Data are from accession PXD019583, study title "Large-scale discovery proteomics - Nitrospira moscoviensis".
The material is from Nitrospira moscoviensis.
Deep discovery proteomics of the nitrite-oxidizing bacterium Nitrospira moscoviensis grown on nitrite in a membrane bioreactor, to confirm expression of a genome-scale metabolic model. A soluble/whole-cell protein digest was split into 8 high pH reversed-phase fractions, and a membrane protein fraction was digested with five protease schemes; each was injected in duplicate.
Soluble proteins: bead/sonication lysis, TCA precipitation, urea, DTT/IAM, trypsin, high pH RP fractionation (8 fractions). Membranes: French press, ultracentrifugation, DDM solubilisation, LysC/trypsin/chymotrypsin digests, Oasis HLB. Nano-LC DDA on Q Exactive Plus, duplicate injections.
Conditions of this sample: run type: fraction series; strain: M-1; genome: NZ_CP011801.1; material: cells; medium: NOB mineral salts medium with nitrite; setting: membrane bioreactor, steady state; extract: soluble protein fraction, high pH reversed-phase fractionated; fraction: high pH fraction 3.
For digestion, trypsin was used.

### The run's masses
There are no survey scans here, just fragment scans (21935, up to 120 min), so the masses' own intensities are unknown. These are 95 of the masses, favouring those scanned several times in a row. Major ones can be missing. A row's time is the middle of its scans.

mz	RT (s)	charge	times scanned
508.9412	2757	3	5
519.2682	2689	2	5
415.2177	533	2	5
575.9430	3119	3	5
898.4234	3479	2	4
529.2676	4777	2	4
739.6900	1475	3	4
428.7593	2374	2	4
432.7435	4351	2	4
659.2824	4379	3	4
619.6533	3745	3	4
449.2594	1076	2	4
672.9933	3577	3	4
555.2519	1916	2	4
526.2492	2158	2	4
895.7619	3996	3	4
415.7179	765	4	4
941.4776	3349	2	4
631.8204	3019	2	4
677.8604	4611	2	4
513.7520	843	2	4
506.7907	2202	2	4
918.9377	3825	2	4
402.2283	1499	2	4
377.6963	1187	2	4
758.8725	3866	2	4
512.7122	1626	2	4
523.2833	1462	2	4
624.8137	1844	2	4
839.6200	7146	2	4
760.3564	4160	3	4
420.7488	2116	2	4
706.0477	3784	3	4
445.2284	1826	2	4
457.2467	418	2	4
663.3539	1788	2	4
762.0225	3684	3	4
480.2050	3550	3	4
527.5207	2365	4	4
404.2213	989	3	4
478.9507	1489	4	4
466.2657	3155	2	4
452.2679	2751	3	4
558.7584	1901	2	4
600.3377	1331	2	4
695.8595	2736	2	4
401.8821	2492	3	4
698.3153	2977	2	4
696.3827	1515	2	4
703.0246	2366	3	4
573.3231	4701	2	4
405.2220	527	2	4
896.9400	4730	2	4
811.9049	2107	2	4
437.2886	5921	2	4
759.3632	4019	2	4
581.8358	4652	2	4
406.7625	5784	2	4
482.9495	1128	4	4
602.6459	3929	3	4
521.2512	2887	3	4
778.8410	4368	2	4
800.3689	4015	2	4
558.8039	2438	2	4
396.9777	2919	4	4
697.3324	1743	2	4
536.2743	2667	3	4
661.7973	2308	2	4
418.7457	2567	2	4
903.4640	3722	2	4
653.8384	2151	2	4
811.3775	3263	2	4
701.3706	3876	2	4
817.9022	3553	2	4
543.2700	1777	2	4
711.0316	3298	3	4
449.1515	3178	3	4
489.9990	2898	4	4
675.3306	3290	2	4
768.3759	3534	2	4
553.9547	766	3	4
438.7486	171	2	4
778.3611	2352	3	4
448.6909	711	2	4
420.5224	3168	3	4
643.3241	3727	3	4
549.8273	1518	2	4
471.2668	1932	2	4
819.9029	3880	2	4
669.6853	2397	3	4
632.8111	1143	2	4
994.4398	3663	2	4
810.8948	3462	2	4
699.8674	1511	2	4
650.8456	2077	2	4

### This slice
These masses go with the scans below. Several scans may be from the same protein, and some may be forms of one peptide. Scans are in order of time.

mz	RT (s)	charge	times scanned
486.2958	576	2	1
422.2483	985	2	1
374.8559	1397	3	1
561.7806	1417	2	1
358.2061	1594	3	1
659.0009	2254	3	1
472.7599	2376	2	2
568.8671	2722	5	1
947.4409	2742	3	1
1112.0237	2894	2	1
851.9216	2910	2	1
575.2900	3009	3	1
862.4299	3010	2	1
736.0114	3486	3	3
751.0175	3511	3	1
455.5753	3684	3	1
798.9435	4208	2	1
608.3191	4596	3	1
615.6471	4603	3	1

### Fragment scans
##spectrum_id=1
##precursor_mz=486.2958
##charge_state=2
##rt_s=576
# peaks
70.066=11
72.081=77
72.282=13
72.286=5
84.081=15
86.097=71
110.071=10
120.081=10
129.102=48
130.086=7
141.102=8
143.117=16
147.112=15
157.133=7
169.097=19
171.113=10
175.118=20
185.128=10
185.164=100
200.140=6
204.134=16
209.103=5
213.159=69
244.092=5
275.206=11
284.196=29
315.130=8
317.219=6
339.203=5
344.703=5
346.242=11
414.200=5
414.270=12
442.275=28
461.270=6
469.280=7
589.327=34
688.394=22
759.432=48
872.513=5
Match: VLAVGADAKK
How sure: 99%
From: Cell shape-determining protein MreB (mreB, A0A0K2G8L5)
Ions assigned: y1 147.112; y2 275.206; y3 346.242; y4 461.270; y6 589.327; y7 688.394; y7^2 344.703; y8 759.432; y9 872.513; b2 213.159; b3 284.196; y1-H2O 129.102; y1-NH3 130.086; a2 185.164; int(AV-CO) 143.117; int(LA-CO) 157.133; int(AV) 171.113; int(LA) 185.128; int(AK) 200.140; int(GAD) 244.092; int(GADA) 315.130; Imm-V 72.081; Imm-K-NH3 84.081; Imm-L/I 86.097

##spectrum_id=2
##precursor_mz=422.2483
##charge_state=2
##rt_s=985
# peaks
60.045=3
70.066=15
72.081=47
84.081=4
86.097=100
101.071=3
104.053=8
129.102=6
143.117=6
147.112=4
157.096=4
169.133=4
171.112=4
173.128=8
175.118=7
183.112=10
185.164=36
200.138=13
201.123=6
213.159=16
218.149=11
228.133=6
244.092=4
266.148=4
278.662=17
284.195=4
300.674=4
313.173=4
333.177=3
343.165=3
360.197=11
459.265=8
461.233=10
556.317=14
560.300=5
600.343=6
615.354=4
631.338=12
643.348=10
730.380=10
Relative to scan 1, this peptide measures about 128.10 Da lighter. Shared peaks include that scan's b2, b3 and y1. Shifted by that mass: that scan's y3 to 218.149 (y2 here), y4 to 333.177 (y3 here), y6 to 461.233 (y5 here), y7 to 560.300 (y6 here), y8 to 631.338 (y7 here).
Match: VLAVGADAK
How sure: 99%
From: Cell shape-determining protein MreB (mreB, A0A0K2G8L5)
Ions assigned: y1 147.112; y2 218.149; y3 333.177; y5 461.233; y6 560.300; y7 631.338; b2 213.159; b3 284.195; y1-H2O 129.102; y2-H2O 200.138; y2-NH3 201.123; a2 185.164; int(AV-CO) 143.117; int(VG) 157.096; int(AV) 171.112; int(AVG) 228.133; int(GAD) 244.092; Imm-V 72.081; Imm-K-NH3 84.081; Imm-L/I 86.097
Another precursor seems to contribute: ISSPVQGR, charge 2, m/z 422.24; its peaks: y1 175.118; y3 360.197; y4 459.265; y5 556.317; y6 643.348; y7 730.380

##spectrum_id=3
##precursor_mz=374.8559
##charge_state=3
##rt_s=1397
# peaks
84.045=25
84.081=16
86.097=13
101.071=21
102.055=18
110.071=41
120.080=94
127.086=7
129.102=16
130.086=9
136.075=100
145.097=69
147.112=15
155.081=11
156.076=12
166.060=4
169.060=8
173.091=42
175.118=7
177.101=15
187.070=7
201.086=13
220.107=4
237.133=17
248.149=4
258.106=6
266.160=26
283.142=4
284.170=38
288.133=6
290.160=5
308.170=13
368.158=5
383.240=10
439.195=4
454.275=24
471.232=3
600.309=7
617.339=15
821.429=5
Match: TAEGFYAVHK
How sure: 99%
From: Nucleoside diphosphate kinase (ndk, A0A0K2GCA5)
Ions assigned: y1 147.112; y2 284.170; y3 383.240; y4 454.275; y5 617.339; y7 821.429; b2 173.091; y1-H2O 129.102; y1-NH3 130.086; y2-H2O 266.160; y5-NH3 600.309; b2-H2O 155.081; a2 145.097; int(EG-H2O) 169.060; int(EG) 187.070; int(AE) 201.086; int(VH) 237.133; int(AEG) 258.106; int(AVH) 308.170; int(GFY) 368.158; int(GFYA) 439.195; int(YAVH) 471.232; Imm-E-H2O 84.045; Imm-K-NH3 84.081; Imm-E 102.055; Imm-H 110.071; Imm-F 120.080; Imm-Y 136.075

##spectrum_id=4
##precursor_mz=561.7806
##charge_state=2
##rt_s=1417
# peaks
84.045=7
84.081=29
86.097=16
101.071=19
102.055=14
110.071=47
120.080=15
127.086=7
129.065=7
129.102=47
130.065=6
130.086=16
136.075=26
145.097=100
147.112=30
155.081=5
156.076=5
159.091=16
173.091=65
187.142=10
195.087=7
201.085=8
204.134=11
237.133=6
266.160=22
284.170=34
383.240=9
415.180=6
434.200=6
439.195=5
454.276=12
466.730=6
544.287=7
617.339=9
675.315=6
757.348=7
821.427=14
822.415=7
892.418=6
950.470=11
Same neutral mass as scan 3, at another charge and at about the same time. Shared peaks include scan 3's b2, y1, y2, y3, y4, y5 and y7.
Match: TAEGFYAVHK
How sure: 99%
From: Nucleoside diphosphate kinase (ndk, A0A0K2GCA5)
Ions assigned: y1 147.112; y2 284.170; y3 383.240; y4 454.276; y5 617.339; y7 821.427; y8 950.470; b2 173.091; y1-H2O 129.102; y1-NH3 130.086; y2-H2O 266.160; y8-H2O^2 466.730; b2-H2O 155.081; a2 145.097; int(AE) 201.085; int(VH) 237.133; int(GFYA) 439.195; Imm-E-H2O 84.045; Imm-K-NH3 84.081; Imm-E 102.055; Imm-H 110.071; Imm-F 120.080; Imm-Y 136.075

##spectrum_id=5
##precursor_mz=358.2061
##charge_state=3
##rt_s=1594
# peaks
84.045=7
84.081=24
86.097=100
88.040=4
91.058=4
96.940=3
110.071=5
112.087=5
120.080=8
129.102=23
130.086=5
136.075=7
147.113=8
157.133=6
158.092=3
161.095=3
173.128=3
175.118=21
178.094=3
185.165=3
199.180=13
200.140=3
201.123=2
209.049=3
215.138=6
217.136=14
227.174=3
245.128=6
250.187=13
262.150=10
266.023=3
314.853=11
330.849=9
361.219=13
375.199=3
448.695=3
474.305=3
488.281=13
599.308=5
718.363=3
Match: KNAIGDIVSR
How sure: 70%
From: Nucleoside diphosphate kinase (ndk, A0A0K2GCA5), if the peptide is right
Ions assigned: y1 175.118; y2 262.150; y3 361.219; y4 474.305; b6 599.308; y1-NH3 158.092; y2-NH3 245.128; Imm-K-NH3 84.081; Imm-L/I 86.097; Imm-D 88.040; Imm-R-NH3 112.087

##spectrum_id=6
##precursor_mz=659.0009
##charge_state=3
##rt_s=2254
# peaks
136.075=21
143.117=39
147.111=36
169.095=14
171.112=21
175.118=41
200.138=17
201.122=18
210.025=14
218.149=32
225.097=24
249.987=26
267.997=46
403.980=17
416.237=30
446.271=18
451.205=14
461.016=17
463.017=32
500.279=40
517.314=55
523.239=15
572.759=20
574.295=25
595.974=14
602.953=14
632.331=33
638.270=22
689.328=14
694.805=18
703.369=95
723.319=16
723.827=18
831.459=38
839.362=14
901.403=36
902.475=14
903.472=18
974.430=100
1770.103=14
Match: NRDLMGATDPAKADAGTIR selected as M+2
How sure: 90%
From: Nucleoside diphosphate kinase (ndk, A0A0K2GCA5)
Ions assigned: y1 175.118; y4 446.271; y6 632.331; y7 703.369; y8 831.459; y8^2 416.237; y10^2 500.279; b9 974.430; int(PA) 169.095; int(AK) 200.138

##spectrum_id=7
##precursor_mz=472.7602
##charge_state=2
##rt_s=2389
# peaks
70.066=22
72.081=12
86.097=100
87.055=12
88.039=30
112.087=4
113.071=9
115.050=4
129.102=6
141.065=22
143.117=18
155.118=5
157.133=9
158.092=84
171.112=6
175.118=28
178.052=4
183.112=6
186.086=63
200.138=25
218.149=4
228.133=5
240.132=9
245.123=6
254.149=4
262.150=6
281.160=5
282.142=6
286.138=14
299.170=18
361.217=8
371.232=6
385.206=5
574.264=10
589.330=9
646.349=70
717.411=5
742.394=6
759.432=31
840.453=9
Match: NAIGDIVSR
How sure: 99%
From: Nucleoside diphosphate kinase (ndk, A0A0K2GCA5)
Ions assigned: y1 175.118; y2 262.150; y3 361.217; y5 589.330; y6 646.349; y7 759.432; b2 186.086; b3 299.170; y2-NH3 245.123; b3-H2O 281.160; b3-NH3 282.142; a1 87.055; a2 158.092; int(IG-CO) 143.117; int(IG) 171.112; int(IGD) 286.138; int(GDIV) 385.206; Imm-V 72.081; Imm-L/I 86.097; Imm-D 88.039; Imm-R-NH3 112.087

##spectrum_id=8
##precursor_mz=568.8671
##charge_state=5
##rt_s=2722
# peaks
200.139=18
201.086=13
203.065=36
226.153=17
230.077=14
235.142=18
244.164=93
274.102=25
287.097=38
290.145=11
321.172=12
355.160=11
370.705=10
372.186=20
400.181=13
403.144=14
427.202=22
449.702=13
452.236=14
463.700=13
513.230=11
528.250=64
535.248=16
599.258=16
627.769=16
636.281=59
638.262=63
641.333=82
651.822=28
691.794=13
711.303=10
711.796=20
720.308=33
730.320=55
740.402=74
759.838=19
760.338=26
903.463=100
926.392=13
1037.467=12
Match: SDAESKGNHVGDGQGVGDNIYVITHDR
How sure: 99%
From: Putative ferredoxin-like protein YfhL (yfhL, A0A0K2GJ12)
Ions assigned: y2 290.145; y3 427.202; y4 528.250; y5 641.333; y5^2 321.172; y6 740.402; y6^2 370.705; y7 903.463; y7^2 452.236; y11^2 651.822; b2 203.065; b3 274.102; b4 403.144; b9 926.392; b9^2 463.700; b10^2 513.230; b12^2 599.258; b13^2 627.769; b14^2 691.794; b15^2 720.308; b15-H2O^2 711.303; b15-NH3^2 711.796; int(AE) 201.086; int(DN) 230.077; int(GDN) 287.097; int(GDNI) 400.181

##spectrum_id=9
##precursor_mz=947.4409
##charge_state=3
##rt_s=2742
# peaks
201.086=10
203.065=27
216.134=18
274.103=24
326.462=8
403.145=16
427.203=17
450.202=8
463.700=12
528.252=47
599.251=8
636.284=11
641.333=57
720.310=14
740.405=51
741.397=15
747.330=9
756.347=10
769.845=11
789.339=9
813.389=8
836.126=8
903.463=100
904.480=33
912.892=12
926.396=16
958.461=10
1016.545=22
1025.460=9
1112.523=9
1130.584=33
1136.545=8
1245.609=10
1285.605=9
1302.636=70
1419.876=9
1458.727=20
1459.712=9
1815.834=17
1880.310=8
The same neutral mass as scan 8, at another charge and at about the same time. The peaks in common include that scan's b9^2, b12^2, b15^2, y3, y4, y5, y6 and y7.
Match: SDAESKGNHVGDGQGVGDNIYVITHDR
How sure: 99%
From: Putative ferredoxin-like protein YfhL (yfhL, A0A0K2GJ12)
Ions assigned: y3 427.203; y4 528.252; y5 641.333; y6 740.405; y7 903.463; y8 1016.545; y9 1130.584; y10 1245.609; y11 1302.636; y13 1458.727; y17 1815.834; b2 203.065; b3 274.103; b4 403.145; b8 789.339; b9 926.396; b9^2 463.700; b10 1025.460; b12^2 599.251; b15^2 720.310; b16^2 769.845; b19^2 912.892; y11-NH3 1285.605; int(AE) 201.086; int(SK) 216.134

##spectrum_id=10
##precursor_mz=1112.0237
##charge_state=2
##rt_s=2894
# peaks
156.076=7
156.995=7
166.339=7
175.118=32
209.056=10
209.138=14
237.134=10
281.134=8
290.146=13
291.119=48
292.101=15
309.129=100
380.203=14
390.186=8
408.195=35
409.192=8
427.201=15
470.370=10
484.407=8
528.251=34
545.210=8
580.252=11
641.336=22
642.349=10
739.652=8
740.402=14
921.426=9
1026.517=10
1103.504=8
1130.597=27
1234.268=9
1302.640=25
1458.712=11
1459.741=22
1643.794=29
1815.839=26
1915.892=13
Against scan 8, the neutral mass is about 617.27 Da lighter. Recurring here: that scan's y2, y3, y4, y5 and y6. Moved by the same mass: scan 8's b9 to 309.129 (b3 here).
Match: GNHVGDGQGVGDNIYVITHDR
How sure: 95%
From: Putative ferredoxin-like protein YfhL (yfhL, A0A0K2GJ12)
Ions assigned: y1 175.118; y2 290.146; y3 427.201; y4 528.251; y5 641.336; y6 740.402; y9 1130.597; y11 1302.640; y13 1458.712; y15 1643.794; y17 1815.839; y19^2 1026.517; b3 309.129; b4 408.195; b6 580.252; b10 921.426; y3-H2O 409.192; b3-H2O 291.119; b3-NH3 292.101; b4-H2O 390.186; b19-H2O 1915.892; a3 281.134; a4 380.203; prec-NH3^2 1103.504; int(HV-CO) 209.138; int(HV) 237.134

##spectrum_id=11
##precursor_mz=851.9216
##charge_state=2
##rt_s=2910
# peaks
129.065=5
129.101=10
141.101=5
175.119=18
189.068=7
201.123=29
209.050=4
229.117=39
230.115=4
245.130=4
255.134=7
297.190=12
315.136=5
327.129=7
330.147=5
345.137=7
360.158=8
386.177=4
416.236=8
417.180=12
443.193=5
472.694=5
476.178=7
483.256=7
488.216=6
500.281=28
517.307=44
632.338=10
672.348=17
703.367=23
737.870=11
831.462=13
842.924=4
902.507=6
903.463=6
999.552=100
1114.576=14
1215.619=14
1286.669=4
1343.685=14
Match: DLMGATDPAKADAGTIR
How sure: 99%
From: Nucleoside diphosphate kinase (ndk, A0A0K2GCA5)
Ions assigned: y1 175.119; y5 517.307; y6 632.338; y7 703.367; y8 831.462; y8^2 416.236; y9 902.507; y10 999.552; y10^2 500.281; y11 1114.576; y12 1215.619; y13 1286.669; y14 1343.685; y14^2 672.348; y15^2 737.870; b2 229.117; b3 360.158; b4 417.180; b5 488.216; a2 201.123; prec-H2O^2 842.924; int(GA) 129.065; int(MG) 189.068; int(GAT) 230.115; int(LM) 245.130; int(PAK) 297.190; int(GATD) 345.137; int(PAKAD) 483.256

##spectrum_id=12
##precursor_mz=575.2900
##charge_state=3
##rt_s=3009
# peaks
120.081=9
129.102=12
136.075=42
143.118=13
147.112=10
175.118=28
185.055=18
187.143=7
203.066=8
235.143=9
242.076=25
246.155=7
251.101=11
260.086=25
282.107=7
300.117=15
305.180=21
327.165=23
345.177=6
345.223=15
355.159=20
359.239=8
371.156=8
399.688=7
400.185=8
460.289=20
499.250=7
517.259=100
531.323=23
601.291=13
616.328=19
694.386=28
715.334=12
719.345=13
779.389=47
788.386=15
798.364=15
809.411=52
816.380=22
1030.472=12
Match: SDRLENTVDYATIAR
How sure: 99%
From: 7,8-dihydroneopterin aldolase (NITMOv2_1436, A0A0K2GA86)
Ions assigned: y1 175.118; y2 246.155; y3 359.239; y4 460.289; y5 531.323; y6 694.386; y7 809.411; b2 203.066; b5 601.291; b6 715.334; b7 816.380; b9 1030.472; b2-H2O 185.055; b7-H2O 798.364; b7-H2O^2 399.688; b7-NH3^2 400.185; a7 788.386; Imm-Y 136.075

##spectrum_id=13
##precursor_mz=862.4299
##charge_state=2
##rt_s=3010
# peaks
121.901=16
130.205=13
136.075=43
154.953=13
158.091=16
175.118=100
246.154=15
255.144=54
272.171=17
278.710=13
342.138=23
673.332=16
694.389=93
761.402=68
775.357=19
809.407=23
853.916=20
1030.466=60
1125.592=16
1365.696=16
Same neutral mass as scan 12, at another charge and at about the same time. The peaks in common include scan 12's b9, y1, y2, y6 and y7.
Match: SDRLENTVDYATIAR
How sure: 90%
From: 7,8-dihydroneopterin aldolase (NITMOv2_1436, A0A0K2GA86)
Ions assigned: y1 175.118; y2 246.154; y6 694.389; y7 809.407; y12 1365.696; y13^2 761.402; b9 1030.466; y1-NH3 158.091; b3-NH3 342.138; prec-NH3^2 853.916; Imm-Y 136.075

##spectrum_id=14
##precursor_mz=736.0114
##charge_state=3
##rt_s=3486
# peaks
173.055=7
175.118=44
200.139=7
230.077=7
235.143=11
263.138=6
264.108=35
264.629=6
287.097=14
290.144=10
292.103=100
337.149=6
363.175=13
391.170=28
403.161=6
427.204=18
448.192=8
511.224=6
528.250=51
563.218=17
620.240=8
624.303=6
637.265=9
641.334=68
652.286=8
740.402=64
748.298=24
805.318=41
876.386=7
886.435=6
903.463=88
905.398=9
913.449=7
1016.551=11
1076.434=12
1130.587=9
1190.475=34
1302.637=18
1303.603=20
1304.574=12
Against scan 10, this peptide measures about 17.02 Da lighter. The peaks in common include scan 10's y1, y2, y3, y4, y5, y6, y9 and y11. Shifted by that mass: scan 10's b3 to 292.103, b4 to 391.170, b6 to 563.218.
Match: GN(-nh3)HVGDGQGVGDNIYVITHDR
How sure: 70%
From: Putative ferredoxin-like protein YfhL (yfhL, A0A0K2GJ12), if the peptide is right
Ions assigned: y1 175.118; y2 290.144; y3 427.204; y4 528.250; y4^2 264.629; y5 641.334; y6 740.402; y7 903.463; y8 1016.551; y9 1130.587; y11 1302.637; b3 292.103; b4 391.170; b5 448.192; b6 563.218; b7 620.240; b8 748.298; b9 805.318; b9^2 403.161; b12 1076.434; b13 1190.475; b14^2 652.286; y4-NH3 511.224; y5-NH3 624.303; y7-NH3 886.435; a3 264.108; a4 363.175; int(GD) 173.055; int(DN) 230.077; int(YV-CO) 235.143; int(YV) 263.138; int(GDN) 287.097

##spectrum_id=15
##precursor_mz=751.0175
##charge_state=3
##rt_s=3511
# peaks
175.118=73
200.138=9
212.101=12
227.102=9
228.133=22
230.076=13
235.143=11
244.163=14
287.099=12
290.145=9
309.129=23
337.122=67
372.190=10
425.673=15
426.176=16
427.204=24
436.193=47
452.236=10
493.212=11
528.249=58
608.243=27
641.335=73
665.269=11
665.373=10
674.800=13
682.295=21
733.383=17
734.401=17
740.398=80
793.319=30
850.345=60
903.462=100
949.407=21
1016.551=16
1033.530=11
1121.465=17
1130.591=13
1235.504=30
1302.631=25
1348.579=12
Against scan 10, this peptide measures about 28.00 Da heavier. Recurring here: scan 10's y1, y2, y3, y4, y5, y6, y9 and y11. Moved by the same mass: that scan's b3 to 337.122, b4 to 436.193, b6 to 608.243, b10 to 949.407.
Match: (fo)-GNHVGDGQGVGDNIYVITHDR
How sure: 90%
From: Putative ferredoxin-like protein YfhL (yfhL, A0A0K2GJ12)
Ions assigned: y1 175.118; y2 290.145; y3 427.204; y4 528.249; y5 641.335; y6 740.398; y7 903.462; y7^2 452.236; y8 1016.551; y9 1130.591; y11 1302.631; b3 337.122; b4 436.193; b5 493.212; b6 608.243; b7 665.269; b8 793.319; b9 850.345; b9^2 425.673; b10 949.407; b12 1121.465; b13 1235.504; b14 1348.579; b14^2 674.800; a3 309.129; int(NI-CO) 200.138; int(NI) 228.133; int(DN) 230.076; int(GDN) 287.099; b9^2 isotope 426.176

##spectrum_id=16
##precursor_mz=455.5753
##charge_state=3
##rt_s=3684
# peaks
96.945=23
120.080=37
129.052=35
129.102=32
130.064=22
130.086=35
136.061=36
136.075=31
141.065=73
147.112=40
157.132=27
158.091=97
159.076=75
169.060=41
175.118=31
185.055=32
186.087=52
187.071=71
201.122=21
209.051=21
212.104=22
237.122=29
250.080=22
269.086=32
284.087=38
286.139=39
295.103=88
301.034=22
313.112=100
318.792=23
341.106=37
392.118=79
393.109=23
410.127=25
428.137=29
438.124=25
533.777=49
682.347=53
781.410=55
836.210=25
Relative to scan 7, the neutral mass is about 420.20 Da heavier. Recurring here: that scan's b2. Shifted by that mass: scan 7's y2 to 682.347 (y5 here), y3 to 781.410 (y6 here).
Match: NAIGDIVSRYEK
How sure: 90%
From: Nucleoside diphosphate kinase (ndk, A0A0K2GCA5)
Ions assigned: y1 147.112; y5 682.347; y6 781.410; y9^2 533.777; b2 186.087; y1-H2O 129.102; y1-NH3 130.086; b2-NH3 169.060; a2 158.091; int(IGD) 286.139; Imm-Y 136.075

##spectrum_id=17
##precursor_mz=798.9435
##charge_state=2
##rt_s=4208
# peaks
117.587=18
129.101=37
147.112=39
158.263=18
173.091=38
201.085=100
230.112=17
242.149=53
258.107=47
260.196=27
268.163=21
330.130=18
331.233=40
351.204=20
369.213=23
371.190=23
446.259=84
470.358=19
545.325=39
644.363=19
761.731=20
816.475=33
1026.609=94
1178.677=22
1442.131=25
Match: EALQEPIGTIVN(deam)AIK
How sure: 99%
From: Cell shape-determining protein MreB (mreB, A0A0K2G8L5)
Ions assigned: y1 147.112; y2 260.196; y3 331.233; y4 446.259; y5 545.325; y8 816.475; y10 1026.609; b2 201.085; y1-H2O 129.101; a2 173.091; int(QE-CO) 230.112; int(LQ) 242.149; int(QE) 258.107; int(PIG) 268.163; int(PIGT) 369.213; int(LQE) 371.190

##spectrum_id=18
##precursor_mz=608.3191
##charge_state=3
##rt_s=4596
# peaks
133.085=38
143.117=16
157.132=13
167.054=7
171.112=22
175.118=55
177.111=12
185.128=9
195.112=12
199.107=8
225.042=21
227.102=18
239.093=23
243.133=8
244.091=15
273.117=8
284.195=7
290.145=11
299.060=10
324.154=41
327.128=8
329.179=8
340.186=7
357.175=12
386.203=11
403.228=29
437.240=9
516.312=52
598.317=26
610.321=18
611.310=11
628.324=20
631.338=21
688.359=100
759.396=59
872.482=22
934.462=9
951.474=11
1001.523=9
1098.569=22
Match: VALENTPPELAGDIIDR
How sure: 99%
From: Cell shape-determining protein MreB (mreB, A0A0K2G8L5)
Ions assigned: y1 175.118; y2 290.145; y3 403.228; y4 516.312; y5 631.338; y6 688.359; y7 759.396; y8 872.482; y9 1001.523; y10 1098.569; y11^2 598.317; b2 171.112; b3 284.195; b6 628.324; b9 951.474; y2-NH3 273.117; y3-NH3 386.203; b6-H2O 610.321; a2 143.117; int(AL-CO) 157.132; int(AL) 185.128; int(PP) 195.112; int(TP) 199.107; int(PE) 227.102; int(LE) 243.133; int(EN) 244.091; int(PPE) 324.154; int(PEL) 340.186; int(LEN) 357.175; int(PPEL) 437.240

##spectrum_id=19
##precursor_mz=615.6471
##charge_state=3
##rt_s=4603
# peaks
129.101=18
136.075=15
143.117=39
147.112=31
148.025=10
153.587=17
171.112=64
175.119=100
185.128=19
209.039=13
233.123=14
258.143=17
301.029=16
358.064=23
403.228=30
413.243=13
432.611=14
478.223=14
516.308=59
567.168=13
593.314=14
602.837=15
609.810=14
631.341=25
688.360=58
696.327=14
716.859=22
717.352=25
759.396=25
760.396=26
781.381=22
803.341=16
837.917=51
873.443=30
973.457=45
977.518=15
Against scan 18, this peptide measures about 21.98 Da heavier. The peaks in common include that scan's b2, y1, y3, y4, y5, y6 and y7. Shifted by that mass: scan 18's b9 to 973.457.
Match: VALENTPPELAGDIIDR plus a sodium ion in place of a proton (+21.982 Da), site not determined
How sure: 90%
From: Cell shape-determining protein MreB (mreB, A0A0K2G8L5)
Ions assigned: y1 175.119; y3 403.228; y4 516.308; y5 631.341; y6 688.360; y7 759.396; y13^2 716.859; y14^2 781.381; y15^2 837.917; y16^2 873.443; b2 171.112; b4 413.243; b9 973.457; a2 143.117; int(AL) 185.128

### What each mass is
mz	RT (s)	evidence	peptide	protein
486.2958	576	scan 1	VLAVGADAKK	mreB
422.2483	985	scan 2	VLAVGADAK	mreB
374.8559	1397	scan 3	TAEGFYAVHK	ndk
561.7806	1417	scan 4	TAEGFYAVHK	ndk
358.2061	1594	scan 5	KNAIGDIVSR (uncertain)	ndk, if the peptide is right
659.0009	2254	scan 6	NRDLMGATDPAKADAGTIR selected as M+2	ndk
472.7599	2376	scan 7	NAIGDIVSR	ndk
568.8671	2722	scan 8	SDAESKGNHVGDGQGVGDNIYVITHDR	yfhL
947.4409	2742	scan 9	SDAESKGNHVGDGQGVGDNIYVITHDR	yfhL
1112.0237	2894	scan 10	GNHVGDGQGVGDNIYVITHDR	yfhL
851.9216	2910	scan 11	DLMGATDPAKADAGTIR	ndk
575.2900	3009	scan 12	SDRLENTVDYATIAR	7,8-dihydroneopterin aldolase (A0A0K2GA86)
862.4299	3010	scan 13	SDRLENTVDYATIAR	7,8-dihydroneopterin aldolase (A0A0K2GA86)
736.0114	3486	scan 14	GN(-nh3)HVGDGQGVGDNIYVITHDR (uncertain)	yfhL, if the peptide is right
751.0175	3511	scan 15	(fo)-GNHVGDGQGVGDNIYVITHDR	yfhL
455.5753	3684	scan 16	NAIGDIVSRYEK	ndk
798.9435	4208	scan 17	EALQEPIGTIVN(deam)AIK	mreB
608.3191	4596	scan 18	VALENTPPELAGDIIDR	mreB
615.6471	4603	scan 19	VALENTPPELAGDIIDR with a sodium ion in place of a proton (+21.982 Da) (unlocalised)	mreB

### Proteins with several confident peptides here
- Scans 1, 2, 17, 18 and 19: 4 peptides of Cell shape-determining protein MreB (mreB, A0A0K2G8L5). These scans cover residues 50-59 and 255-286 of its 349 residues.
- Scans 3, 4, 6, 7, 11 and 16: 5 peptides of Nucleoside diphosphate kinase (ndk, A0A0K2GCA5). These scans cover residues 17-28, 45-54 and 85-103 of its 139 residues. Scan 5 may belong here too.
- Scans 8, 9, 10 and 15: 2 peptides of Putative ferredoxin-like protein YfhL (yfhL, A0A0K2GJ12). These scans cover residues 29-55 of its 115 residues. Scan 14 may belong here too.